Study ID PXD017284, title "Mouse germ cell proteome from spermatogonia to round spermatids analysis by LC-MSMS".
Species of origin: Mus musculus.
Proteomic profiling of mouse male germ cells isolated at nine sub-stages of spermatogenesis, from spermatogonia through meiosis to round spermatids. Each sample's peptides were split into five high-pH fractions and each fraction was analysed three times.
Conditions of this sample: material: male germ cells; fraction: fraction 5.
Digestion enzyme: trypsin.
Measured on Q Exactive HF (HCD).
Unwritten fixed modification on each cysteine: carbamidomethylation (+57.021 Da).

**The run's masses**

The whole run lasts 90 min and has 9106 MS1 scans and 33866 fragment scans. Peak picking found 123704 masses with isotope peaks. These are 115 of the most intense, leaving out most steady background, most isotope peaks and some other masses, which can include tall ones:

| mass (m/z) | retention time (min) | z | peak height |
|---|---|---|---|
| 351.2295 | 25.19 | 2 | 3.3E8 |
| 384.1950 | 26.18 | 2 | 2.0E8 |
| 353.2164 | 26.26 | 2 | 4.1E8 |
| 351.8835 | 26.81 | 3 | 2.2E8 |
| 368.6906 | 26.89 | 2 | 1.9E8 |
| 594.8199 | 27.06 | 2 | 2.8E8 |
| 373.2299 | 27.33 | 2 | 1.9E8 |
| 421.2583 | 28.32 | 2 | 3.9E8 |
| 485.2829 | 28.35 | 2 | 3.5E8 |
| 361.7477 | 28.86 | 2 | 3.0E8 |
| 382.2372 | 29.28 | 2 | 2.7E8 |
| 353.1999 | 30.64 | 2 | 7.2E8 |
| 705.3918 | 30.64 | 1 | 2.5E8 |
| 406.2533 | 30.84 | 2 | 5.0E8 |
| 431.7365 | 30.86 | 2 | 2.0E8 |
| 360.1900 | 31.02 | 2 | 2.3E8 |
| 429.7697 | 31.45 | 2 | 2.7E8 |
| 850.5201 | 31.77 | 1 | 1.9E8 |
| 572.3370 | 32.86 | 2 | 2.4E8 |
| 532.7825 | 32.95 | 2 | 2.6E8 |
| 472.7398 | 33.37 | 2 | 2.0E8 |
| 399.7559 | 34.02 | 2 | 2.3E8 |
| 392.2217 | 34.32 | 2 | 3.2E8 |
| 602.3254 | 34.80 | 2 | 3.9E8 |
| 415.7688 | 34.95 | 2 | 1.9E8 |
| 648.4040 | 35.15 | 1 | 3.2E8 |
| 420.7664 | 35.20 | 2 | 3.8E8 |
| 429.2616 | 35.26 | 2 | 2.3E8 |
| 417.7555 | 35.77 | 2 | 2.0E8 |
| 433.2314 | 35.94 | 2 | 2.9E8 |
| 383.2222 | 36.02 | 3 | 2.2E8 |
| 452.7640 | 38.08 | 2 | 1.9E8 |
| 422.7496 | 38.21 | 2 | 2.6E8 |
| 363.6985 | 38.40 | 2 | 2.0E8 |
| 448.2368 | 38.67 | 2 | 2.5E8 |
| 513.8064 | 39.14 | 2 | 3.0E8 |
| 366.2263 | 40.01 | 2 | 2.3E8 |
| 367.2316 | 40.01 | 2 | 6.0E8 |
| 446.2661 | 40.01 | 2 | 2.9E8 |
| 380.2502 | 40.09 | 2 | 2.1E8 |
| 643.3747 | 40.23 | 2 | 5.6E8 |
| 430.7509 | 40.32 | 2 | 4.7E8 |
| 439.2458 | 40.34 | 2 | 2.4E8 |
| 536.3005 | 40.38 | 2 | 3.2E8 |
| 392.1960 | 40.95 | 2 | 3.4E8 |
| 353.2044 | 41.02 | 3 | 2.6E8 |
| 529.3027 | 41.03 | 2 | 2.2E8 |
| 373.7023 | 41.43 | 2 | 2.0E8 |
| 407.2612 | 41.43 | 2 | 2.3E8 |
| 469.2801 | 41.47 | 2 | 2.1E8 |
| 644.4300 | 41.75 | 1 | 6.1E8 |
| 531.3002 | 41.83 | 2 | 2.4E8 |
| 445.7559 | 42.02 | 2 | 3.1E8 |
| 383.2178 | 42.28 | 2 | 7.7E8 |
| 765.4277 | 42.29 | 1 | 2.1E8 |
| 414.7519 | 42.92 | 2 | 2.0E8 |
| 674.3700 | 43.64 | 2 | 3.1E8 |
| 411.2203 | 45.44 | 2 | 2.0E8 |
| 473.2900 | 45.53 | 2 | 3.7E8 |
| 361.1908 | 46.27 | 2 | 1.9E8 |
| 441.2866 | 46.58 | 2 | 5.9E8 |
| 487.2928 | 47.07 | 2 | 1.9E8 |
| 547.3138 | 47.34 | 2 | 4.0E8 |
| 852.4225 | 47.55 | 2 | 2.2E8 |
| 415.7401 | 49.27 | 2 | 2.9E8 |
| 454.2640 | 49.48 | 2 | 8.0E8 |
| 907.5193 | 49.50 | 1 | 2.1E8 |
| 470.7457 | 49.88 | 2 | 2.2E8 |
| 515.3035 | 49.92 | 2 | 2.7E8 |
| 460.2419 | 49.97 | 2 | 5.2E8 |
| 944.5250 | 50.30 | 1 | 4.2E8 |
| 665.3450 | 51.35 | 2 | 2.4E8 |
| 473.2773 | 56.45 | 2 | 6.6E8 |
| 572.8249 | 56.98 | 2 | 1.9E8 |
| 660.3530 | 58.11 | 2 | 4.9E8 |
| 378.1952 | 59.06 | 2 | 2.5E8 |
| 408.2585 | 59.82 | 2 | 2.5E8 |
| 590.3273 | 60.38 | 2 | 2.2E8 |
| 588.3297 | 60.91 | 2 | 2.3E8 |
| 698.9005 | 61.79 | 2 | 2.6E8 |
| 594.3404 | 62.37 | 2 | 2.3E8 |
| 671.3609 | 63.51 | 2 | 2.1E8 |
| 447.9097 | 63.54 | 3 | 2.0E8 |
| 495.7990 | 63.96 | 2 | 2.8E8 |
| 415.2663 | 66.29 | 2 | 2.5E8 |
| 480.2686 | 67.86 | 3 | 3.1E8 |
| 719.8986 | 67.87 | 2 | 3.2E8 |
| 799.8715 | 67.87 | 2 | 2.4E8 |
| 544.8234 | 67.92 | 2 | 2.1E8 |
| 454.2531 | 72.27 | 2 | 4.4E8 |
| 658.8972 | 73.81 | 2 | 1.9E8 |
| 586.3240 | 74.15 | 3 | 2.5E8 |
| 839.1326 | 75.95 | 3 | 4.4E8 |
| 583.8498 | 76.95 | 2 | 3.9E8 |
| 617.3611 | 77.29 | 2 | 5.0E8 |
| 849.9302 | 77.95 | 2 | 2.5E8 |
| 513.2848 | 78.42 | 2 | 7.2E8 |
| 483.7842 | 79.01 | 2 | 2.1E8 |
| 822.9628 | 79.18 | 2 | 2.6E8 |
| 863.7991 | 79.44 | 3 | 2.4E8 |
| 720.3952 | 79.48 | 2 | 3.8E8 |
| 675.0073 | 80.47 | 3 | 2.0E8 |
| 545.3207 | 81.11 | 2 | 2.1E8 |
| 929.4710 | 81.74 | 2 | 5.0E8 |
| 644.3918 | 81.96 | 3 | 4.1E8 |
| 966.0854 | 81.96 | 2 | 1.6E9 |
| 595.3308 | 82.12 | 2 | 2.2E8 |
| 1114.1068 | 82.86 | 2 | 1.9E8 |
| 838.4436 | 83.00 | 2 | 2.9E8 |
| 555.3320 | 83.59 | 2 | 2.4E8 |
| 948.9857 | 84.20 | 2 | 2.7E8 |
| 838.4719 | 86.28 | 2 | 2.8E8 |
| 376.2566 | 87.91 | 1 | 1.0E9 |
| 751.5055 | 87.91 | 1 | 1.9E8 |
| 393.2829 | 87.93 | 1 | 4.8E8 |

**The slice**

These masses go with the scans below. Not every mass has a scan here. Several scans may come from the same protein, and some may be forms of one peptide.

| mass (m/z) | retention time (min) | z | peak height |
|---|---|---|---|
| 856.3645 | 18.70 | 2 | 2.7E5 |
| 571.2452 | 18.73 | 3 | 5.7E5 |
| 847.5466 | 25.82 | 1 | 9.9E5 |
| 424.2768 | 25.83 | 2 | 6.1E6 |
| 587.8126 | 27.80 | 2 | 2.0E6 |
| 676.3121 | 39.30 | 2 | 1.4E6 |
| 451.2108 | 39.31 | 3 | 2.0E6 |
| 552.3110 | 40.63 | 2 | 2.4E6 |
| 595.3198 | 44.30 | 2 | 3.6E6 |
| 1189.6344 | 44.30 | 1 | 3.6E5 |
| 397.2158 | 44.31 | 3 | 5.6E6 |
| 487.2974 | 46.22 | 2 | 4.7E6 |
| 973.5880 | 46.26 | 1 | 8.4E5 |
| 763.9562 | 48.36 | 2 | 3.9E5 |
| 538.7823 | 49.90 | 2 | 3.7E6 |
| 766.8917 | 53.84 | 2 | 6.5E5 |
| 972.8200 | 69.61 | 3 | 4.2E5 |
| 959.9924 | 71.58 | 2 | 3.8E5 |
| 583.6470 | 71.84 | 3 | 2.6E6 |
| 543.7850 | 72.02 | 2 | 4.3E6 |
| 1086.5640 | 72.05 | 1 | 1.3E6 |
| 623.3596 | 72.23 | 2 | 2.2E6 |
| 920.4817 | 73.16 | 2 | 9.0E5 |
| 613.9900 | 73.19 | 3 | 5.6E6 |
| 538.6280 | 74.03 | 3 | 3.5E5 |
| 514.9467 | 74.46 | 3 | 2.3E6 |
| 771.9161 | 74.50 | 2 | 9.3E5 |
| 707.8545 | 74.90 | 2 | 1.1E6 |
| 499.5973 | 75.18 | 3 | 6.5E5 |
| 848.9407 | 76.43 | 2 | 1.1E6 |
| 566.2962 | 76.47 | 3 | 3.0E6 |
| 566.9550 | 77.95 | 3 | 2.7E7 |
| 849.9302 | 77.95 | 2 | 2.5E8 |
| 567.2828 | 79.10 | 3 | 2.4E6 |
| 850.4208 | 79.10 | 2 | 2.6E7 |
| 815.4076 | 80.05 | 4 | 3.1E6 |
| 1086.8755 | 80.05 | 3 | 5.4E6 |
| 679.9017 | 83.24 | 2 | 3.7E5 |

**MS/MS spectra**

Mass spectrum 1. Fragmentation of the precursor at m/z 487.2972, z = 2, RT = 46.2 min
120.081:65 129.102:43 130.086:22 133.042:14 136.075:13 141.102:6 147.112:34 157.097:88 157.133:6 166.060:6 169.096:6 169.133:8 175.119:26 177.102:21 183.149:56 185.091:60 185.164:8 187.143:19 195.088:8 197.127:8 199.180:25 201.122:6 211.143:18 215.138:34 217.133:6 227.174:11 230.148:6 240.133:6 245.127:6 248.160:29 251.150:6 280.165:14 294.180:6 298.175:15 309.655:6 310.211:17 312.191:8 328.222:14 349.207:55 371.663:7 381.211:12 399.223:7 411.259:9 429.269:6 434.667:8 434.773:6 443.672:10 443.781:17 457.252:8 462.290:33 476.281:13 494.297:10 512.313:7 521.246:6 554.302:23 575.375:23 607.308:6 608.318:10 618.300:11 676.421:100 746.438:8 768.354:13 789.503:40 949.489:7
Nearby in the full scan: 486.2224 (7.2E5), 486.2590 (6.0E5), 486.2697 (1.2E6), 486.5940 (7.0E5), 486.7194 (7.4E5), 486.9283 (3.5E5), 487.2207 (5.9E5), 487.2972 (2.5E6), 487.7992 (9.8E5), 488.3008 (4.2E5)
Peptide matches: {"SPITIITTK": "secure, 99%"}
From: Host cell factor 1 (Hcfc1, Q61191)
Peak annotations: 676.421 y6, 157.097 a2, 185.091 b2, 183.149 int PI-CO, 349.207 y3, 129.102 y1-H2O, 789.503 y7, 215.138 int IT, 147.112 y1, 462.290 y4, 248.160 y2, 199.180 int II-CO, 575.375 y5, 130.086 y1-NH3, 187.143 int IT-CO, 211.143 int PI, 310.211 int ITI-H2O, 443.781 y8^2, 298.175 b3, 280.165 b3-H2O, 328.222 int ITI, 381.211 b4-H2O, 227.174 int II, 494.297 b5-H2O, 312.191 int PIT, 197.127 int IT-H2O, 399.223 b4, 230.148 y2-H2O, 434.773 y8-H2O^2, 294.180 int PIT-H2O, 429.269 int TIIT

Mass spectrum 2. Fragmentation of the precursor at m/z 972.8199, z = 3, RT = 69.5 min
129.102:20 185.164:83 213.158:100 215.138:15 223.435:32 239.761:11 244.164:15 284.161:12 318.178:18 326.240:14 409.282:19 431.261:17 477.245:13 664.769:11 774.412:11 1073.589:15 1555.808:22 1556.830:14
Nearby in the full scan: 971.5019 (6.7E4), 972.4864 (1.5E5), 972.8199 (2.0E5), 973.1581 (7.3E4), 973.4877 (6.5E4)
Peptide matches: {"VILTMCQEQGAQPHTFSVISQQLGNK selected as M+2": "probable, 90%"}
From: GON-4-like protein (Gon4l, Q9DB00)
Peak annotations: 213.158 b2, 185.164 a2, 1555.808 y14, 129.102 y1-H2O, 409.282 b4-H2O, 318.178 y3, 431.261 y4, 1073.589 y10, 215.138 int LT, 326.240 b3, 774.412 y7

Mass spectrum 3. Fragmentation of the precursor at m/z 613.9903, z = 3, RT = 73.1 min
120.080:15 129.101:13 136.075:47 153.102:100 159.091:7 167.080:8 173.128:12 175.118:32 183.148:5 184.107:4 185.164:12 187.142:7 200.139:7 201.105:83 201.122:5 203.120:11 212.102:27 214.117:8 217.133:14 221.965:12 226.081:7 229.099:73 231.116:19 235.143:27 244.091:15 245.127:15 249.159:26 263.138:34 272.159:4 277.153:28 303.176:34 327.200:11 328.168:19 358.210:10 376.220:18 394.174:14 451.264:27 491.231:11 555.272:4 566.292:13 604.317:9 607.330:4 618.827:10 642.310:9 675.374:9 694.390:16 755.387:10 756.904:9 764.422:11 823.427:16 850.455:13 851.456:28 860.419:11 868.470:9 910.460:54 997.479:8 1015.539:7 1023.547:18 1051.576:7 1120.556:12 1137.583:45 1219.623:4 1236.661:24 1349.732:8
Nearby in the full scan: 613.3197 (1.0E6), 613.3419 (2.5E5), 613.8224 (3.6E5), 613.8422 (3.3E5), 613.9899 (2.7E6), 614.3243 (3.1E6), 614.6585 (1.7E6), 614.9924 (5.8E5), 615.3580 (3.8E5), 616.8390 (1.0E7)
Peptide matches: {"PMVYLVNLSEKDYIR": "secure, 99%"}
From: Obg-like ATPase 1 (Ola1, Q9CZ30)
Peak annotations: 201.105 a2, 229.099 b2, 910.460 y7, 136.075 Imm-Y, 1137.583 y9, 263.138 int VY, 175.118 y1, 277.153 int YL, 235.143 int VY-CO, 451.264 y3, 249.159 int YL-CO, 1236.661 y10, 231.116 int MV, 328.168 b3, 376.220 int VYL, 1023.547 y8, 823.427 y6, 694.390 y5, 566.292 y4, 173.128 int LS-CO, 1120.556 y9-NH3, 203.120 int MV-CO, 491.231 b4, 327.200 int LVN, 618.827 y10^2, 675.374 y11^2, 604.317 b5, 756.904 y12^2, 1349.732 y11, 214.117 int VN, 201.122 int LS, 1219.623 y10-NH3

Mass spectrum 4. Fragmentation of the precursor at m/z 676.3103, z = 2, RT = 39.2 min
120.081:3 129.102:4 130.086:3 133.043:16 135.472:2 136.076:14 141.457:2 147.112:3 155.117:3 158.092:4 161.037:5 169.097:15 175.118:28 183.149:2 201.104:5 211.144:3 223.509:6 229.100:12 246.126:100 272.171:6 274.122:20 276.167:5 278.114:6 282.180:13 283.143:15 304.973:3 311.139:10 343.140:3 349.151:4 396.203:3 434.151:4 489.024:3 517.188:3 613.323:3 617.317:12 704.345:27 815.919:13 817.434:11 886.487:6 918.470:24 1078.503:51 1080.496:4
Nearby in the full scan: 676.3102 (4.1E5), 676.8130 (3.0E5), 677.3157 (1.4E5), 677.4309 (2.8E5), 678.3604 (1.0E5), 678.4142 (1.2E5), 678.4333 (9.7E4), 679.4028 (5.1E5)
Peptide matches: {"CICTLSGFHTR": "secure, 99%"}
From: Probable cytosolic iron-sulfur protein assembly protein CIAO1 (Ciao1, Q99KN2)
Peak annotations: 246.126 a2, 1078.503 y9, 175.118 y1, 704.345 y6, 918.470 y8, 274.122 b2, 133.043 a1, 617.317 y5, 817.434 y7, 276.167 y2, 434.151 b3, 158.092 y1-NH3, 517.188 b4-H2O, 120.081 Imm-F, 396.203 y3-NH3

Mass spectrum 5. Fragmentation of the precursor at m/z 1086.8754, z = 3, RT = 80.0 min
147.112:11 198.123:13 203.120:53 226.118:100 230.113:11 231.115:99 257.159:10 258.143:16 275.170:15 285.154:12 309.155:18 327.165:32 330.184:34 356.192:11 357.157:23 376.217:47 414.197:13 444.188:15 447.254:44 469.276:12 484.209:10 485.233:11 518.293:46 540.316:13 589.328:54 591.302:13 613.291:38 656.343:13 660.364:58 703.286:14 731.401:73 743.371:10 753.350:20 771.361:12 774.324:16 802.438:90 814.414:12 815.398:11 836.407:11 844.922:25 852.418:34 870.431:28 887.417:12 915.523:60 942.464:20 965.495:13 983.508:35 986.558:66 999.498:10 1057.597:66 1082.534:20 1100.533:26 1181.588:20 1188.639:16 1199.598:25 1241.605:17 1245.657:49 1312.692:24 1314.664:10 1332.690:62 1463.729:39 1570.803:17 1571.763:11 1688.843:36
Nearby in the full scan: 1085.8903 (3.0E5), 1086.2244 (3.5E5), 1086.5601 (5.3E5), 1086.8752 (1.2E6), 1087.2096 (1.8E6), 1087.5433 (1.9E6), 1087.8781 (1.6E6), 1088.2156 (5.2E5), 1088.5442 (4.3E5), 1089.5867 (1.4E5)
Peptide matches: {"MVVPTQSAQGTVIGSNPQMSGMAALAAAAAATQK": "secure, 99%"}
From: Host cell factor 1 (Hcfc1, Q61191)
Peak annotations: 226.118 int PQ, 231.115 b2, 802.438 y9, 731.401 y8, 986.558 y11, 1057.597 y12, 1332.690 y15, 915.523 y10, 660.364 y7, 589.328 y6, 203.120 a2, 1245.657 y14, 376.217 y3, 518.293 y5, 447.254 y4, 1463.729 y16, 613.291 int PTQSAQ, 1688.843 y18, 330.184 b3, 327.165 int PTQ, 1100.533 b11, 1199.598 b12, 844.922 y18^2, 1312.692 b13, 357.157 int PQM, 942.464 b9, 1082.534 b11-H2O, 1181.588 b12-H2O, 309.155 int PTQ-H2O, 1188.639 y13, 258.143 y2-NH3, 444.188 int PQMS, 275.170 y2, 414.197 int PTQS, 198.123 int PQ-CO, 656.343 b6, 814.414 b8, 285.154 int AAAA, 836.407 y18-NH3^2, 485.233 int PTQSA, 147.112 y1, 230.113 int TQ, 257.159 y2-H2O, 743.371 b7, 999.498 b10, 1314.664 y15-H2O

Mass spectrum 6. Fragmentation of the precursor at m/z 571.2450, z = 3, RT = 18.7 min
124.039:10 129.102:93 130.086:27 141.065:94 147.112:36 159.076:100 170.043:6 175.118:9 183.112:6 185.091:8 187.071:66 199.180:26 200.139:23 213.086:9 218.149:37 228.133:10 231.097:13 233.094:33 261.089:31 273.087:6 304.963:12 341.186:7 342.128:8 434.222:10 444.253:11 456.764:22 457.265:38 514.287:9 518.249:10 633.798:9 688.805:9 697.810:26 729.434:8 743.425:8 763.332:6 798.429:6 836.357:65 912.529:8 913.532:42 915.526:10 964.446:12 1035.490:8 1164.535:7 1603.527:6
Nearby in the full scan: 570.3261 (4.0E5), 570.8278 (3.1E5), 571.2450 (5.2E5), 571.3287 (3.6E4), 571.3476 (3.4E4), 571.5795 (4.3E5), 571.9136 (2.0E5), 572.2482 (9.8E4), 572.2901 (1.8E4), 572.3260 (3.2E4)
Peptide matches: {"GEMETEAKGESESEAK": "secure, 99%"}
From: Germ cell nuclear acidic protein (Gcna, A0A1D9BZF0)
Peak annotations: 159.076 a2, 129.102 y1-H2O, 187.071 b2, 836.357 y8, 218.149 y2, 147.112 y1, 233.094 int EM-CO, 261.089 int EM, 130.086 y1-NH3, 697.810 y13^2, 200.139 y2-H2O, 231.097 int ET, 964.446 y9, 434.222 y4, 518.249 y10^2, 688.805 y13-H2O^2, 213.086 int ET-H2O, 1035.490 y10, 1164.535 y11, 763.332 y14^2

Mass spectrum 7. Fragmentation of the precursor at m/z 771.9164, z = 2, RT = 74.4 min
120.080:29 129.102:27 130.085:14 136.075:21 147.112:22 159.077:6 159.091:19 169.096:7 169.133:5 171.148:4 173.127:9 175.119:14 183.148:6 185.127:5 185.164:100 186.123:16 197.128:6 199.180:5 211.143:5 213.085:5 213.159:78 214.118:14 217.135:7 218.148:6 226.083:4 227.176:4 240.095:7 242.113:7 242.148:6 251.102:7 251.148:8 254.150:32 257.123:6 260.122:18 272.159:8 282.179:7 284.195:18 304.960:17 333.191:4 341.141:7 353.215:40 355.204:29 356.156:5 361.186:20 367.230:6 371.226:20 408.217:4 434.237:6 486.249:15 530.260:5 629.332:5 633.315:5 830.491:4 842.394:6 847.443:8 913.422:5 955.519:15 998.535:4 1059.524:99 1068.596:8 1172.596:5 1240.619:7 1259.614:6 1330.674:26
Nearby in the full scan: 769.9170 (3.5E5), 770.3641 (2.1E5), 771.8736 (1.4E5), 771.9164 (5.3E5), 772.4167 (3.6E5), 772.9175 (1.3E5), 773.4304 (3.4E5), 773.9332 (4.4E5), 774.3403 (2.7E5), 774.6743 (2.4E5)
Peptide matches: {"VIASLPDLTFMHAK": "secure, 99%"}
From: Aftiphilin (Aftph, Q80WT5)
Peak annotations: 185.164 a2, 1059.524 y9, 213.159 b2, 353.215 b4-H2O, 254.150 int IAS-H2O, 355.204 y3, 120.080 Imm-F, 129.102 y1-H2O, 1330.674 y12, 147.112 y1, 371.226 b4, 284.195 b3, 486.249 y4, 130.085 y1-NH3, 847.443 y7, 272.159 int IAS, 159.077 int AS, 183.148 int LP-CO, 218.148 y2, 213.085 int PD, 1172.596 y10, 530.260 y9^2, 633.315 y5, 211.143 int LP, 185.127 int IA

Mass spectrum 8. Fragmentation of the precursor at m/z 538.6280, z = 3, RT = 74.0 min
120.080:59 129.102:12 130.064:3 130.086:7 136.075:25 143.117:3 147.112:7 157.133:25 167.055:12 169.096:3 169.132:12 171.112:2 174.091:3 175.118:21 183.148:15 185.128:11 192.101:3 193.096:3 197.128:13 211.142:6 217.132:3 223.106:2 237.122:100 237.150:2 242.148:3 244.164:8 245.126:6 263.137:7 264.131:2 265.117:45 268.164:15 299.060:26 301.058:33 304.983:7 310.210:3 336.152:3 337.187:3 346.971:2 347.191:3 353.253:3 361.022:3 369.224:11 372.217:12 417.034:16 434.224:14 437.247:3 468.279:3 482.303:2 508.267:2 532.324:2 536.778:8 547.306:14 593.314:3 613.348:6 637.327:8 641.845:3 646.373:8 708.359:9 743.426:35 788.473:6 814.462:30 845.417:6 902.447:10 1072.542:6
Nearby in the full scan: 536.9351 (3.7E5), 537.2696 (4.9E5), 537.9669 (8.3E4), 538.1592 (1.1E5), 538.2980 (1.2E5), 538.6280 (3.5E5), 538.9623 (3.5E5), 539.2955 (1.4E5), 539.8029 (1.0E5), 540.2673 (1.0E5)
Peptide matches: {"ALFPLGLGHAAEYVR": "secure, 99%"}
From: Ubiquinone biosynthesis monooxygenase COQ6, mitochondrial (Coq6, Q8R1S0)
Peak annotations: 120.080 Imm-F, 157.133 a2, 136.075 Imm-Y, 175.118 y1, 268.164 int PLG, 185.128 b2, 902.447 y8, 708.359 y6, 536.778 y10^2, 637.327 y5, 1072.542 y10, 845.417 y7, 593.314 y11^2, 437.247 y3, 641.845 y12^2, 508.267 y9^2

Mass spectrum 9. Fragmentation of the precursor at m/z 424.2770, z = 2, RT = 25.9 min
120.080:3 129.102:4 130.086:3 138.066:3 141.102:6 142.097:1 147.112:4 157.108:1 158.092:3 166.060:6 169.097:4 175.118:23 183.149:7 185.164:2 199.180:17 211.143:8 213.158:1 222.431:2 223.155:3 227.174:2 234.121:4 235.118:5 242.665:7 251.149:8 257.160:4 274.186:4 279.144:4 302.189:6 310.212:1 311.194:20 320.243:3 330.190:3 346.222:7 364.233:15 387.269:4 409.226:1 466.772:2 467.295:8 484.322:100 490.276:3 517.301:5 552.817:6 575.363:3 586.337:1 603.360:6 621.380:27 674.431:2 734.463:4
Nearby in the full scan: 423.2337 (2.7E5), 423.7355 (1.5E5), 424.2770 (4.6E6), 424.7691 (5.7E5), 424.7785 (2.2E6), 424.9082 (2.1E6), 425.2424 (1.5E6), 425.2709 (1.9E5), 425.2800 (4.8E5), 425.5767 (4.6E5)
Peptide matches: {"IIHPIVR": "secure, 99%"}
From: Serine/threonine-protein kinase mTOR (Mtor, Q9JLN9)
Peak annotations: 484.322 y4, 621.380 y5, 175.118 y1, 311.194 y5^2, 199.180 a2, 364.233 b3, 251.149 int IH, 211.143 int PI, 467.295 y4-NH3, 242.665 y4^2, 346.222 b3-H2O, 183.149 int PI-CO, 235.118 int HP, 387.269 y3, 257.160 y2-NH3, 734.463 y6, 274.186 y2, 223.155 int IH-CO, 158.092 y1-NH3, 185.164 int IV-CO, 227.174 b2, 213.158 int IV, 157.108 y1-H2O, 310.212 int PIV

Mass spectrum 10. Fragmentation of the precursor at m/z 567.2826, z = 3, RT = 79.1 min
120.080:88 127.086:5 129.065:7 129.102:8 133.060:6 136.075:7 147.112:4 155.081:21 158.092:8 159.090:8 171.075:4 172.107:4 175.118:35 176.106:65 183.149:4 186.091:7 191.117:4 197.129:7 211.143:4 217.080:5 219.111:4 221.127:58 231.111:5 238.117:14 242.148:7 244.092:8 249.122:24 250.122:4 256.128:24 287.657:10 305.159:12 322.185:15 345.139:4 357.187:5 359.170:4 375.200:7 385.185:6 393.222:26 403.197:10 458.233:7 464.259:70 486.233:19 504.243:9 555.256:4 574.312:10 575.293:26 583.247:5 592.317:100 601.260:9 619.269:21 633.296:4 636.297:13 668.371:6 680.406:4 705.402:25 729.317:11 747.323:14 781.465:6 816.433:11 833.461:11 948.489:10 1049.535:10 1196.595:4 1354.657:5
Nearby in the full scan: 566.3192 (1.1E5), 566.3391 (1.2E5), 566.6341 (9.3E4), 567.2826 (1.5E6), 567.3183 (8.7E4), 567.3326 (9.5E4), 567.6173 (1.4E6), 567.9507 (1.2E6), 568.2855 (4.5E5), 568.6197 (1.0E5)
Peptide matches: {"FTPGTFTN(+0.98)QIQAAFR": "secure, 99%"}
From: Small ribosomal subunit protein uS2 (Rpsa, P14206)
Peak annotations: 592.317 y5, 120.080 Imm-F, 464.259 y4, 221.127 a2, 175.118 y1, 575.293 y5-NH3, 393.222 y3, 705.402 y6, 249.122 b2, 256.128 int TPG, 619.269 int PGTFTN(+0.98), 155.081 int PG, 486.233 b5-H2O, 322.185 y2, 238.117 int TPG-H2O, 305.159 y2-NH3, 833.461 y7, 816.433 y7-NH3, 948.489 y8, 1049.535 y9, 403.197 b4, 504.243 b5, 158.092 y1-NH3, 244.092 int N(+0.98)Q, 375.200 a4, 242.148 int QI, 385.185 b4-H2O, 231.111 b2-H2O, 1354.657 y12, 127.086 int PG-CO, 217.080 int TN(+0.98), 633.296 b6-H2O, 1196.595 y10, 191.117 int AF-CO, 219.111 int AF, 345.139 int TN(+0.98)Q

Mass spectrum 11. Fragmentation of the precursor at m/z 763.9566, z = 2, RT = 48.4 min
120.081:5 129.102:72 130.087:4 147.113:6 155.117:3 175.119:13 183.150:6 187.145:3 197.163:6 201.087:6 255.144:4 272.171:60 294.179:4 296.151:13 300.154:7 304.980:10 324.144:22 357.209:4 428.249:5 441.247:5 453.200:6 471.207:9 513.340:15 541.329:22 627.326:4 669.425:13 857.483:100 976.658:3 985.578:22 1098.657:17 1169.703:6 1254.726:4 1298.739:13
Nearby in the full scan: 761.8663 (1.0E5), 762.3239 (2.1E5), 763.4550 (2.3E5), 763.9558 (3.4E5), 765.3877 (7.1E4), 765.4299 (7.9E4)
Peptide matches: {"KVEALKPLFVEPR selected as M+1": "secure, 99%"}
From: Regulator of telomere elongation helicase 1 (Rtel1, Q0VGM9)
Peak annotations: 857.483 y7, 272.171 y2, 985.578 y8, 541.329 b5, 1098.657 y9, 513.340 a5, 669.425 b6, 175.119 y1, 1298.739 y11, 300.154 int VEA, 1169.703 y10, 201.087 int EA, 120.081 Imm-F, 428.249 b4, 255.144 y2-NH3, 357.209 b3, 1254.726 b11

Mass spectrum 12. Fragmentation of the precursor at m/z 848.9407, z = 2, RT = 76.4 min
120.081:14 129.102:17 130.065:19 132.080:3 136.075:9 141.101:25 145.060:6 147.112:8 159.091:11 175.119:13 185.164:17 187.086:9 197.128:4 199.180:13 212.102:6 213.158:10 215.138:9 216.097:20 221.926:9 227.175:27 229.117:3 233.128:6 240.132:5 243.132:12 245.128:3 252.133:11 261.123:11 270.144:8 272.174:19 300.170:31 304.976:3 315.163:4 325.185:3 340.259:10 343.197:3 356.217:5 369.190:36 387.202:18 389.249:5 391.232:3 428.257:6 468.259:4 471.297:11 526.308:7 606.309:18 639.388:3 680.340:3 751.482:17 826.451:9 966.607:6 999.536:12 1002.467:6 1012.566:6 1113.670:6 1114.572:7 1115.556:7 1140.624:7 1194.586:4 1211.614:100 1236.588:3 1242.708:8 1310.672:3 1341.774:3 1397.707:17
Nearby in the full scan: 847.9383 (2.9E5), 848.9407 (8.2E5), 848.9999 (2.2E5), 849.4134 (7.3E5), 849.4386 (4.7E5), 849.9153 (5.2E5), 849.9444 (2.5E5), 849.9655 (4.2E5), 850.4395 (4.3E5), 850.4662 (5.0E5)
Peptide matches: {"LWSVPDCSLLHTLR": "secure, 99%"}
From: U4/U6 small nuclear ribonucleoprotein Prp4 (Prpf4, Q9DAW6)
Peak annotations: 1211.614 y10, 369.190 b3-H2O, 300.170 b2, 227.175 int LL, 272.174 a2, 387.202 b3, 606.309 y10^2, 1397.707 y12, 175.119 y1, 199.180 int LL-CO, 999.536 y8, 159.091 Imm-W, 215.138 int TL, 1114.572 y9, 526.308 y4, 389.249 y3, 468.259 b4-H2O, 1194.586 y10-NH3, 197.128 int VP, 639.388 y5, 680.340 b6-H2O, 1310.672 y11
Probable co-eluting peptide: SGAVFSSSQGWVNPFK (2+, m/z 849.41): 145.060 b2, 147.112 y1, 216.097 b3, 315.163 b4, 391.232 y3, 1236.588 y11

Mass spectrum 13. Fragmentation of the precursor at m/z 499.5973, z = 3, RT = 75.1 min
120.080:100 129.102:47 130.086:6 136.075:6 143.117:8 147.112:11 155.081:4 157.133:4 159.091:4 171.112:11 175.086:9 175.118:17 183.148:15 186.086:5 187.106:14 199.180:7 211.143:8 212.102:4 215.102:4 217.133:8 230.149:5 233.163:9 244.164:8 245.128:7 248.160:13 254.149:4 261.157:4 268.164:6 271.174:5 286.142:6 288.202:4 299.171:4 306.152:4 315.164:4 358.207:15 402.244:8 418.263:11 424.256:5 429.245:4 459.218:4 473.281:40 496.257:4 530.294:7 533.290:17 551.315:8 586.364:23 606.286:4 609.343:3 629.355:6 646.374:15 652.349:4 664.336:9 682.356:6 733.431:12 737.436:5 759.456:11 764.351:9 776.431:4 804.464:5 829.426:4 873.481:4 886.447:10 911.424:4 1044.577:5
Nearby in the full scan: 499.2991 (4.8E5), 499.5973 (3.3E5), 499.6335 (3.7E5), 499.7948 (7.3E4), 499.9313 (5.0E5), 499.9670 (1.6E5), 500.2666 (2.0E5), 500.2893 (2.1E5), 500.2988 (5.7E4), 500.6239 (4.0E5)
Peptide matches: {"KTNN(+0.98)FSAFLANIR": "uncertain, 55%", "KTN(+0.98)NFSAFLANIR": "uncertain, 45%"}
The peaks do not settle the modification site.
From: Kinetochore protein Spc25 (Spc25, Q3UA16)
Peak annotations (top candidate): 120.080 Imm-F, 473.281 y4, 586.364 y5, 175.118 y1, 733.431 y6, 764.351 b7, 402.244 y3, 804.464 y7, 271.174 y2-NH3, 230.149 b2, 299.171 int LAN, 606.286 b5, 288.202 y2, 911.424 b8, 459.218 b4

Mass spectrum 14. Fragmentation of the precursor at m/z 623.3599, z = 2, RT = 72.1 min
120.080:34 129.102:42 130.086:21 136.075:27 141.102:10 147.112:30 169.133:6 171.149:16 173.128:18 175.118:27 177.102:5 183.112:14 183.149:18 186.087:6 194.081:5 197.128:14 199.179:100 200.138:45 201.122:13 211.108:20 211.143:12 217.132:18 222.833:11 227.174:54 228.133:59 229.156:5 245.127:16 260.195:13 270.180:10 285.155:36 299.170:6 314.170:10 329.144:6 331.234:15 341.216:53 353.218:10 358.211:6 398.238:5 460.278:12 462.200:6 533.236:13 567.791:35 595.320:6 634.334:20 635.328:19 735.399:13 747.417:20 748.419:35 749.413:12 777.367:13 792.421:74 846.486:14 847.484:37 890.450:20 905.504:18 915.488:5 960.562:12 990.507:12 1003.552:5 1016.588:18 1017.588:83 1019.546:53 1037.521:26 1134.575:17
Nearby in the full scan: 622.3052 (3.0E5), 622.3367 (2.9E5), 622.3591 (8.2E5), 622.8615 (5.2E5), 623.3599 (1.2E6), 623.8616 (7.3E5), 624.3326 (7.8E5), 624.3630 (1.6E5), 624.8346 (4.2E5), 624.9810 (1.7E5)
Peptide matches: {"LLNIGFQEALK": "secure, 99%"}
From: Beta-1,4-galactosyltransferase 1 (B4galt1, P15535)
Peak annotations: 199.179 a2, 792.421 y7, 227.174 b2, 341.216 b3, 1019.546 y9, 129.102 y1-H2O, 285.155 int NIG, 120.080 Imm-F, 147.112 y1, 130.086 y1-NH3, 905.504 y8, 331.234 y3, 260.195 y2, 735.399 y6, 460.278 y4, 314.170 int EAL, 329.144 int QEA, 398.238 int LNIG, 915.488 b8

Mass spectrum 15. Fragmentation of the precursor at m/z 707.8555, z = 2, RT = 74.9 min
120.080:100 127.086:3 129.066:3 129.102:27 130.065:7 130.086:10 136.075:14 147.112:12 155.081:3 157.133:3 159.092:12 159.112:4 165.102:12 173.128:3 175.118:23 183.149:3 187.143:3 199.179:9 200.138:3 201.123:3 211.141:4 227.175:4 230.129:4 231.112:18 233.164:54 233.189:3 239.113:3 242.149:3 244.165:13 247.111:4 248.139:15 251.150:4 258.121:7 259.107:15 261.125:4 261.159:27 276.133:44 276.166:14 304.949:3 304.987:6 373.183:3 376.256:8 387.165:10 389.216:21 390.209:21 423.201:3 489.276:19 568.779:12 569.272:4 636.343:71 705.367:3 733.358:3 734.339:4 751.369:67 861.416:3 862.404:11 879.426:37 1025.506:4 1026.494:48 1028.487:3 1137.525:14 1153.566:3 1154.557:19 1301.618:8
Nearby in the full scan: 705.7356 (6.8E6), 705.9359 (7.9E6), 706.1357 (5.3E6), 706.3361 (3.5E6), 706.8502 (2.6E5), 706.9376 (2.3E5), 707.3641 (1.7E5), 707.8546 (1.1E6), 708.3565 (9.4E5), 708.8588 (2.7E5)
Peptide matches: {"IFQFQN(+0.98)FVNTR": "secure, 99%"}
From: Pre-rRNA-processing protein TSR1 homolog (Tsr1, Q5SWD9)
Peak annotations: 120.080 Imm-F, 636.343 y5, 751.369 y6, 233.164 a2, 1026.494 y8, 276.133 int FQ, 879.426 y7, 261.159 b2, 175.118 y1, 389.216 b3, 390.209 y3, 1154.557 y9, 489.276 y4, 248.139 int FQ-CO, 1137.525 y9-NH3, 276.166 y2, 568.779 y9-H2O^2, 862.404 y7-NH3, 1301.618 y10, 1025.506 b8, 734.339 y6-NH3, 569.272 y9-NH3^2, 861.416 y7-H2O, 733.358 y6-H2O, 423.201 int FQF, 373.183 y3-NH3

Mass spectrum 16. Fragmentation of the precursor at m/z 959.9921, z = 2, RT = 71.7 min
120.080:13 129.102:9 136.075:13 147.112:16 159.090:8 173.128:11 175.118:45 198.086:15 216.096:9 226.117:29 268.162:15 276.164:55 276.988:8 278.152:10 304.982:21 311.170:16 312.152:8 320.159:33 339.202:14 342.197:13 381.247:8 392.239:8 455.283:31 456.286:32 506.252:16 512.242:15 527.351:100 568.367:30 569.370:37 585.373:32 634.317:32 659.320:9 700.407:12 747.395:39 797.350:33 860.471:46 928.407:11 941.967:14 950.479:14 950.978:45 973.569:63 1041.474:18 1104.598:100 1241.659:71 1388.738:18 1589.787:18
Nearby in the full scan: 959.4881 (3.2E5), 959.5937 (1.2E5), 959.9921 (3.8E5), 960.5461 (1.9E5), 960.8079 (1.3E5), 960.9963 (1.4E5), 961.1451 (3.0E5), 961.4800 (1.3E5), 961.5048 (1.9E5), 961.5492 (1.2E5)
Peptide matches: {"QSISNFHMLLLQTETR selected as M+1": "secure, 99%"}
From: Formin-binding protein 4 (Fnbp4, Q6ZQ03)
Peak annotations: 1104.598 y9, 1241.659 y10, 973.569 y8, 276.164 y2, 860.471 y7, 950.978 precursor-NH3^2, 175.118 y1, 747.395 y6, 797.350 b7-NH3, 634.317 y5, 1589.787 y13, 1041.474 b9-NH3, 1388.738 y11, 311.170 b3-H2O, 506.252 y4, 512.242 b5-H2O, 198.086 b2-H2O, 950.479 precursor-H2O^2, 120.080 Imm-F, 216.096 b2, 312.152 b3-NH3

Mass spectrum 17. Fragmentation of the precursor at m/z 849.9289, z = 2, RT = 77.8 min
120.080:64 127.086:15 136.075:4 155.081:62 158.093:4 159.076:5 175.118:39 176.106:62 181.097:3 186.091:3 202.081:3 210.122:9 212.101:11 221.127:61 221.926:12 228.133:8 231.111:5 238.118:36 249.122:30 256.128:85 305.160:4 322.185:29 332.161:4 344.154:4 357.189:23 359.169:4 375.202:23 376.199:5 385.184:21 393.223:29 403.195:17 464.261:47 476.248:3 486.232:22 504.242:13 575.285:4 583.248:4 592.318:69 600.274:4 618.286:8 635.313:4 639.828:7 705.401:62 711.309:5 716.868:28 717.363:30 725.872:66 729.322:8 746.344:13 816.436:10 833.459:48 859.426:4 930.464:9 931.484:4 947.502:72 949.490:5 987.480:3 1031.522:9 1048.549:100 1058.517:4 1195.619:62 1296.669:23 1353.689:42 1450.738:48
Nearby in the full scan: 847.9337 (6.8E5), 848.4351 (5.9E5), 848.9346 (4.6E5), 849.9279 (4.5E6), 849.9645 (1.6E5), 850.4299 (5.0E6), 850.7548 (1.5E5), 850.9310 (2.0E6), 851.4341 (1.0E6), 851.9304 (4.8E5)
Against scan 10, this peptide measures about 0.98 Da lighter. Shared peaks include scan 10's b5, y1, y2, y3, y4, y5, y6 and y7. Shifted by that mass: that scan's y8 to 947.502, y9 to 1048.549, y10 to 1195.619, y12 to 1353.689.
Peptide matches: {"FTPGTFTNQIQAAFR": "secure, 99%"}
From: Small ribosomal subunit protein uS2 (Rpsa, P14206)
Peak annotations: 1048.549 y9, 256.128 int TPG, 947.502 y8, 592.318 y5, 725.872 y13^2, 120.080 Imm-F, 155.081 int PG, 705.401 y6, 1195.619 y10, 221.127 a2, 833.459 y7, 1450.738 y13, 464.261 y4, 1353.689 y12, 175.118 y1, 238.118 int TPG-H2O, 249.122 b2, 717.363 y13-NH3^2, 393.223 y3, 322.185 y2, 716.868 y13-H2O^2, 1296.669 y11, 375.202 a4, 486.232 b5-H2O, 385.184 b4-H2O, 403.195 b4, 127.086 int PG-CO, 504.242 b5, 816.436 y7-NH3, 1031.522 y9-NH3, 618.286 int PGTFTN, 639.828 y11-H2O^2, 159.076 int GT, 376.199 y3-NH3, 231.111 b2-H2O, 158.093 y1-NH3, 305.160 y2-NH3, 344.154 int TNQ, 575.285 y5-NH3, 476.248 a5

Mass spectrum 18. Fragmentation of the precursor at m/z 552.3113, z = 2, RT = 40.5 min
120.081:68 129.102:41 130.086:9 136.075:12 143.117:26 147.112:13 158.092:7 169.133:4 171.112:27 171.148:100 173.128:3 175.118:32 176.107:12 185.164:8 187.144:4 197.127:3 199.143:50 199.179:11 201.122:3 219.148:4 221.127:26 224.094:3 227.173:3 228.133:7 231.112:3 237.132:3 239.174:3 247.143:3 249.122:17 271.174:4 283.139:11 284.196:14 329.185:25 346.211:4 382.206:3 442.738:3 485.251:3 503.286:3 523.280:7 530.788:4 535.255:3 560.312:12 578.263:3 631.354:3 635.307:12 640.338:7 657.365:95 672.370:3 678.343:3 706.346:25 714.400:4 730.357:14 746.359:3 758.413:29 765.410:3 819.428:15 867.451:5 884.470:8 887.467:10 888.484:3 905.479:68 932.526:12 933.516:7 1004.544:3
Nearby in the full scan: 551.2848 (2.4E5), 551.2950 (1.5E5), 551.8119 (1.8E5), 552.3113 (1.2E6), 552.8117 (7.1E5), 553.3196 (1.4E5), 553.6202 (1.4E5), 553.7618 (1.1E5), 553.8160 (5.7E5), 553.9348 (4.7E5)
Peptide matches: {"VVFTPGQVTR": "secure, 99%"}
From: GON-4-like protein (Gon4l, Q9DB00)
Peak annotations: 171.148 a2, 657.365 y6, 905.479 y8, 120.081 Imm-F, 199.143 b2, 175.118 y1, 758.413 y7, 221.127 int FT-CO, 329.185 y6^2, 249.122 int FT, 560.312 y5, 283.139 int PGQ, 887.467 y8-H2O, 640.338 y6-NH3, 158.092 y1-NH3, 228.133 int QV, 346.211 b3, 219.148 int VF-CO, 201.122 int VT, 382.206 int PGQV, 247.143 int VF, 1004.544 y9, 503.286 y4, 173.128 int VT-CO, 231.112 int FT-H2O

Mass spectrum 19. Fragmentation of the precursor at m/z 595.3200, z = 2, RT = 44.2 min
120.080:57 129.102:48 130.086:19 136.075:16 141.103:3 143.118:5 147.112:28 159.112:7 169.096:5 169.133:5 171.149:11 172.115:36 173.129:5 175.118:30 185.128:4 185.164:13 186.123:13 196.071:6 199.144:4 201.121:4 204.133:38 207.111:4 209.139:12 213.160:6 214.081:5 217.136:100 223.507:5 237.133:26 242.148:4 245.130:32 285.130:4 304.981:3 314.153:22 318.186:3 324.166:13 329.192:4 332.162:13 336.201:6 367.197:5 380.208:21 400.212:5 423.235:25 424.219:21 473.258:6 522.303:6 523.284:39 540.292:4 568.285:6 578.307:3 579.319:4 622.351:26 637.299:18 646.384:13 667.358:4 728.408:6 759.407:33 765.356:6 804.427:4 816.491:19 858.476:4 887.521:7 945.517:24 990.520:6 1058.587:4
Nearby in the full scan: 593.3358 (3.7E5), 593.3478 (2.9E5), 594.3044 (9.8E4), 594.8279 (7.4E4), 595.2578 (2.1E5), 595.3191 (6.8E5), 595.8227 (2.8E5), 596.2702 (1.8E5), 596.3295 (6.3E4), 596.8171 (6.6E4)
Peptide matches: {"MLSVHVVGYGK": "secure, 99%"}
From: Nardilysin (Nrdc, Q8BHG1)
Peak annotations: 217.136 a2, 129.102 y1-H2O, 523.284 y5, 204.133 y2, 759.407 y7, 245.130 b2, 147.112 y1, 237.133 int VH, 622.351 y6, 423.235 int SVHV, 945.517 y9, 314.153 b3-H2O, 380.208 y7^2, 424.219 y4, 130.086 y1-NH3, 136.075 Imm-Y, 324.166 int SVH, 332.162 b3, 186.123 y2-H2O, 209.139 int VH-CO, 171.149 int VV-CO, 336.201 int VHV, 568.285 b5, 473.258 y9^2, 367.197 y3, 173.129 int LS-CO, 1058.587 y10, 201.121 int LS, 667.358 b6, 199.144 int VV, 858.476 y8, 540.292 a5

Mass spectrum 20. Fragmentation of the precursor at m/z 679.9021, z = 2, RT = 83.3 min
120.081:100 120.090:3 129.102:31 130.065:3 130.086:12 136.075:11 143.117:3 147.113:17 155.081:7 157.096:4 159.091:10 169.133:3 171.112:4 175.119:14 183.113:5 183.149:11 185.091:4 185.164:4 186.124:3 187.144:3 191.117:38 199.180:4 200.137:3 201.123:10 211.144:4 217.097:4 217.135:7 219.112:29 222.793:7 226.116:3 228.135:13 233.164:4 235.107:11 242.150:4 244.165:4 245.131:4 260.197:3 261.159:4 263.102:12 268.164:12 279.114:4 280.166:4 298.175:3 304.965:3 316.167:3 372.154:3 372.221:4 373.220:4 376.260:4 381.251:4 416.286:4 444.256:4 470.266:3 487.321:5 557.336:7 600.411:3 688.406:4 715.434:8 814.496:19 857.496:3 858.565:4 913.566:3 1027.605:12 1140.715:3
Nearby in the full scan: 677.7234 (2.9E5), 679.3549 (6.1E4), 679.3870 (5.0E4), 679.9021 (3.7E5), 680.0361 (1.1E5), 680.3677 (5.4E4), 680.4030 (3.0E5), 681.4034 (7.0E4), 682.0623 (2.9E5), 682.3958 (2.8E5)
Peptide matches: {"AFLNVVDIAGLVK": "secure, 99%"}
From: Obg-like ATPase 1 (Ola1, Q9CZ30)
Peak annotations: 120.081 Imm-F, 191.117 a2, 129.102 y1-H2O, 219.112 b2, 814.496 y8, 147.113 y1, 228.135 int LN, 130.086 y1-NH3, 1027.605 y10, 715.434 y7, 487.321 y5, 233.164 int FL-CO, 261.159 int FL, 242.150 int IAG, 416.286 y4, 171.112 int GL, 913.566 y9, 600.411 y6, 143.117 int GL-CO, 200.137 int LN-CO

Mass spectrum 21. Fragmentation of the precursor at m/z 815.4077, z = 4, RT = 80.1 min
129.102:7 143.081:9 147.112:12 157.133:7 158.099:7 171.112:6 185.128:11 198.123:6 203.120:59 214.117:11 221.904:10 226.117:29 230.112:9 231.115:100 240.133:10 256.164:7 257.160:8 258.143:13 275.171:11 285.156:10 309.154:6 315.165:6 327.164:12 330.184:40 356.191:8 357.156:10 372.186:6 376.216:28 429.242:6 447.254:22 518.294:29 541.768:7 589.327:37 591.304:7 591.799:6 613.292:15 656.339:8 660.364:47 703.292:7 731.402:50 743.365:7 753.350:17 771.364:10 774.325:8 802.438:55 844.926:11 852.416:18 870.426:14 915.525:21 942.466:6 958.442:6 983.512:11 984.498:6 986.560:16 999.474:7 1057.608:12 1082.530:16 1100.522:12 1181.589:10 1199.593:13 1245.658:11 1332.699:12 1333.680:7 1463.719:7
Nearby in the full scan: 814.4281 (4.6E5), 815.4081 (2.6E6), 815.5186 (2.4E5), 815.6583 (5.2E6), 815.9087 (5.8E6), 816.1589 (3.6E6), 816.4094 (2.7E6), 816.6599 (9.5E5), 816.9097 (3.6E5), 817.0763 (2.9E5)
Same neutral mass as scan 5, in a different charge state and at about the same time. Recurring here: scan 5's y9, y10, y11, y12, y14, y15, y16 and y18^2.
Peptide matches: {"MVVPTQSAQGTVIGSNPQMSGMAALAAAAAATQK": "secure, 99%"}
From: Host cell factor 1 (Hcfc1, Q61191)
Peak annotations: 231.115 b2, 203.120 a2, 802.438 y9, 731.402 y8, 660.364 y7, 330.184 b3, 589.327 y6, 226.117 int PQ, 518.294 y5, 376.216 y3, 447.254 y4, 915.525 y10, 986.560 y11, 1082.530 b11-H2O, 613.292 int PTQSAQ, 258.143 y2-NH3, 1199.593 b12, 1057.608 y12, 1100.522 b11, 147.112 y1, 327.164 int PTQ, 1332.699 y15, 1245.658 y14, 185.128 int AL, 275.171 y2, 214.117 int AAA, 844.926 y18^2, 285.156 int AAAA, 1181.589 b12-H2O, 357.156 int PQM, 230.112 int TQ, 143.081 int AA, 656.339 b6, 257.160 y2-H2O, 1463.719 y16, 129.102 y1-H2O, 256.164 int AAL, 157.133 int AL-CO, 743.365 b7, 999.474 b10, 309.154 int PTQ-H2O, 372.186 int IGSN, 942.466 b9, 429.242 y4-H2O, 198.123 int PQ-CO, 171.112 int IG, 315.165 int AAAT

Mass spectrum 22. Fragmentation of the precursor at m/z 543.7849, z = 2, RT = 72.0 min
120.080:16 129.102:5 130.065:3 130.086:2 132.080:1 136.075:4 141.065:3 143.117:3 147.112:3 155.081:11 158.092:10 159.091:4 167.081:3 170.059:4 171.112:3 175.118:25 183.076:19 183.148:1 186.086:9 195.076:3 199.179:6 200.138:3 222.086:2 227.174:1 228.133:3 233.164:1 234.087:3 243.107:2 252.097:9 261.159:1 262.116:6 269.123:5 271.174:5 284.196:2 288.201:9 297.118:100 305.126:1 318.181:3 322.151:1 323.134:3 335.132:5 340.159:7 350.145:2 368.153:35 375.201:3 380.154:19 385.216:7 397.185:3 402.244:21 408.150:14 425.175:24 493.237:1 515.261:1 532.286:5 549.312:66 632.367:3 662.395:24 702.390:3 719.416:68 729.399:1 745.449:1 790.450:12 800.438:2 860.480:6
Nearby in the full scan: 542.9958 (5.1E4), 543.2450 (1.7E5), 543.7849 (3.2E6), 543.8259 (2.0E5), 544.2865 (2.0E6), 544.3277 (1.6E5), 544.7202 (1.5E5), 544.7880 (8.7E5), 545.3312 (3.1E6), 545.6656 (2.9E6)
Peptide matches: {"(-17.03)-QANAGLFNLR": "secure, 99%"}
From: Thimet oligopeptidase (Thop1, Q8C1A5)
Peak annotations: 297.118 b3, 719.416 y6, 549.312 y4, 368.153 b4, 175.118 y1, 425.175 b5, 662.395 y5, 402.244 y3, 183.076 b2, 120.080 Imm-F, 408.150 b5-NH3, 790.450 y7, 155.081 a2, 158.092 y1-NH3, 288.201 y2, 186.086 int AN, 340.159 a4, 385.216 y3-NH3, 262.116 int FN, 269.123 a3, 271.174 y2-NH3, 532.286 y4-NH3, 228.133 int NL, 143.117 int GL-CO, 702.390 y6-NH3, 171.112 int GL, 200.138 int NL-CO, 318.181 int GLF, 375.201 int LFN, 350.145 b4-H2O, 243.107 int NAG, 233.164 int LF-CO, 261.159 int LF

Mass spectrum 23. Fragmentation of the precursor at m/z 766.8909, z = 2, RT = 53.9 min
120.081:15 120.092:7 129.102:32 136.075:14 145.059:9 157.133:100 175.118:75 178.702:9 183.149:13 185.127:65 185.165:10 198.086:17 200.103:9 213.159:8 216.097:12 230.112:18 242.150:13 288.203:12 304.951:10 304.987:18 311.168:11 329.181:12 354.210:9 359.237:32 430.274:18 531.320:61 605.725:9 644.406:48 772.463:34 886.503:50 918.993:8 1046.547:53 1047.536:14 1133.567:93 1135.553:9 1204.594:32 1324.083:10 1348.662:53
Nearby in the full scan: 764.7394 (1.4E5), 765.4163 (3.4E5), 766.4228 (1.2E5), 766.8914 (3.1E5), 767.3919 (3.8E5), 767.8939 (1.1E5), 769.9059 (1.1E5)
Peptide matches: {"ALGSASCNQLTAALR": "secure, 99%"}
From: Regulator of telomere elongation helicase 1 (Rtel1, Q0VGM9)
Peak annotations: 157.133 a2, 1133.567 y10, 175.118 y1, 185.127 b2, 531.320 y5, 1046.547 y9, 1348.662 y13, 886.503 y8, 644.406 y6, 772.463 y7, 359.237 y3, 1204.594 y11, 430.274 y4, 198.086 int GSA-H2O, 242.150 b3, 216.097 int GSA, 329.181 b4, 288.203 y2, 311.168 b4-H2O, 145.059 int GS

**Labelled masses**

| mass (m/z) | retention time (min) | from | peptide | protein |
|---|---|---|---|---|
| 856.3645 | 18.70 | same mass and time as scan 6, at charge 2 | GEMETEAKGESESEAK | Gcna |
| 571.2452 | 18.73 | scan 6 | GEMETEAKGESESEAK | Gcna |
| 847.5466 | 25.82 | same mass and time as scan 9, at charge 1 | IIHPIVR | Mtor |
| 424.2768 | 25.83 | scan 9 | IIHPIVR | Mtor |
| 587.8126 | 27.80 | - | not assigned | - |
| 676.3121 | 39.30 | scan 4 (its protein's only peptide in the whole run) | CICTLSGFHTR | Ciao1 (rests on one peptide) |
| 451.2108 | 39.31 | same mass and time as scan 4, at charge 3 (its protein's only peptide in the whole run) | CICTLSGFHTR | Ciao1 (rests on one peptide) |
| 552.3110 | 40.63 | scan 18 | VVFTPGQVTR | Gon4l |
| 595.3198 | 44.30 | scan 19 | MLSVHVVGYGK | Nrdc |
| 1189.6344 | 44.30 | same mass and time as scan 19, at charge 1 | MLSVHVVGYGK | Nrdc |
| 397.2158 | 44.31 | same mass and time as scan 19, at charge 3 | MLSVHVVGYGK | Nrdc |
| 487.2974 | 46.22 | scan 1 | SPITIITTK | Hcfc1 |
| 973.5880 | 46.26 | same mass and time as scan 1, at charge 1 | SPITIITTK | Hcfc1 |
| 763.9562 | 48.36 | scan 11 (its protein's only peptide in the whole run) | KVEALKPLFVEPR selected as M+1 | Rtel1 (rests on one peptide) |
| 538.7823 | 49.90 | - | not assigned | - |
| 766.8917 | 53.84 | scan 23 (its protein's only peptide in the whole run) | ALGSASCNQLTAALR | Rtel1 (rests on one peptide) |
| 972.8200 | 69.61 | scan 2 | VILTMCQEQGAQPHTFSVISQQLGNK selected as M+2 | Gon4l |
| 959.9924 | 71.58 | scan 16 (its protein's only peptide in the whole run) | QSISNFHMLLLQTETR selected as M+1 | Fnbp4 (rests on one peptide) |
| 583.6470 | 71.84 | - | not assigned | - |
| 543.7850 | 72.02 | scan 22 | (-17.03)-QANAGLFNLR | Thop1 |
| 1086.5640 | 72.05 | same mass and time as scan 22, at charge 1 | (-17.03)-QANAGLFNLR | Thop1 |
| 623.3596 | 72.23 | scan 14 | LLNIGFQEALK | B4galt1 |
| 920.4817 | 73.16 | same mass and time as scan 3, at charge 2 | PMVYLVNLSEKDYIR | Ola1 |
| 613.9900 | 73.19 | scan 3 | PMVYLVNLSEKDYIR | Ola1 |
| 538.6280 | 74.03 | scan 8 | ALFPLGLGHAAEYVR | Coq6 |
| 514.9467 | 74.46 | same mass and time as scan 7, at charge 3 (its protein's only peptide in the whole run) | VIASLPDLTFMHAK | Aftph (rests on one peptide) |
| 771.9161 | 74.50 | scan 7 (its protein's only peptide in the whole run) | VIASLPDLTFMHAK | Aftph (rests on one peptide) |
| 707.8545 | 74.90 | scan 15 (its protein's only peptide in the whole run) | IFQFQN(+0.98)FVNTR | Tsr1 (rests on one peptide) |
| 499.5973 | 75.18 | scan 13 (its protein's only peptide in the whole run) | KTNN(+0.98)FSAFLANIR (site uncertain) | Spc25 (rests on one peptide) |
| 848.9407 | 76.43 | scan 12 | LWSVPDCSLLHTLR | Prpf4 |
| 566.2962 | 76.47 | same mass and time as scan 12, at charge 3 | LWSVPDCSLLHTLR | Prpf4 |
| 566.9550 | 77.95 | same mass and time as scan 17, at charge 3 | FTPGTFTNQIQAAFR | Rpsa |
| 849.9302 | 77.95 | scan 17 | FTPGTFTNQIQAAFR | Rpsa |
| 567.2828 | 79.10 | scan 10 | FTPGTFTN(+0.98)QIQAAFR | Rpsa |
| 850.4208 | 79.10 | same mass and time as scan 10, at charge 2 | FTPGTFTN(+0.98)QIQAAFR | Rpsa |
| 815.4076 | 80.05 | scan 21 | MVVPTQSAQGTVIGSNPQMSGMAALAAAAAATQK | Hcfc1 |
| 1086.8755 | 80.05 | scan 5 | MVVPTQSAQGTVIGSNPQMSGMAALAAAAAATQK | Hcfc1 |
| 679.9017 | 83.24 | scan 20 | AFLNVVDIAGLVK | Ola1 |

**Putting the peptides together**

- Scans 1, 5 and 21: 2 peptides of Host cell factor 1 (Hcfc1, Q61191). These scans cover residues 525-558 and 794-802 of its 2045 residues.
- Scans 2 and 18: 2 peptides of GON-4-like protein (Gon4l, Q9DB00). These scans cover residues 134-143 and 2182-2207 of its 2260 residues.
- Scans 3 and 20: 2 peptides of Obg-like ATPase 1 (Ola1, Q9CZ30). These scans cover residues 86-98 and 224-238 of its 396 residues.
- Scans 11 and 23: 2 peptides of Regulator of telomere elongation helicase 1 (Rtel1, Q0VGM9). These scans cover residues 581-593 and 1050-1064 of its 1203 residues.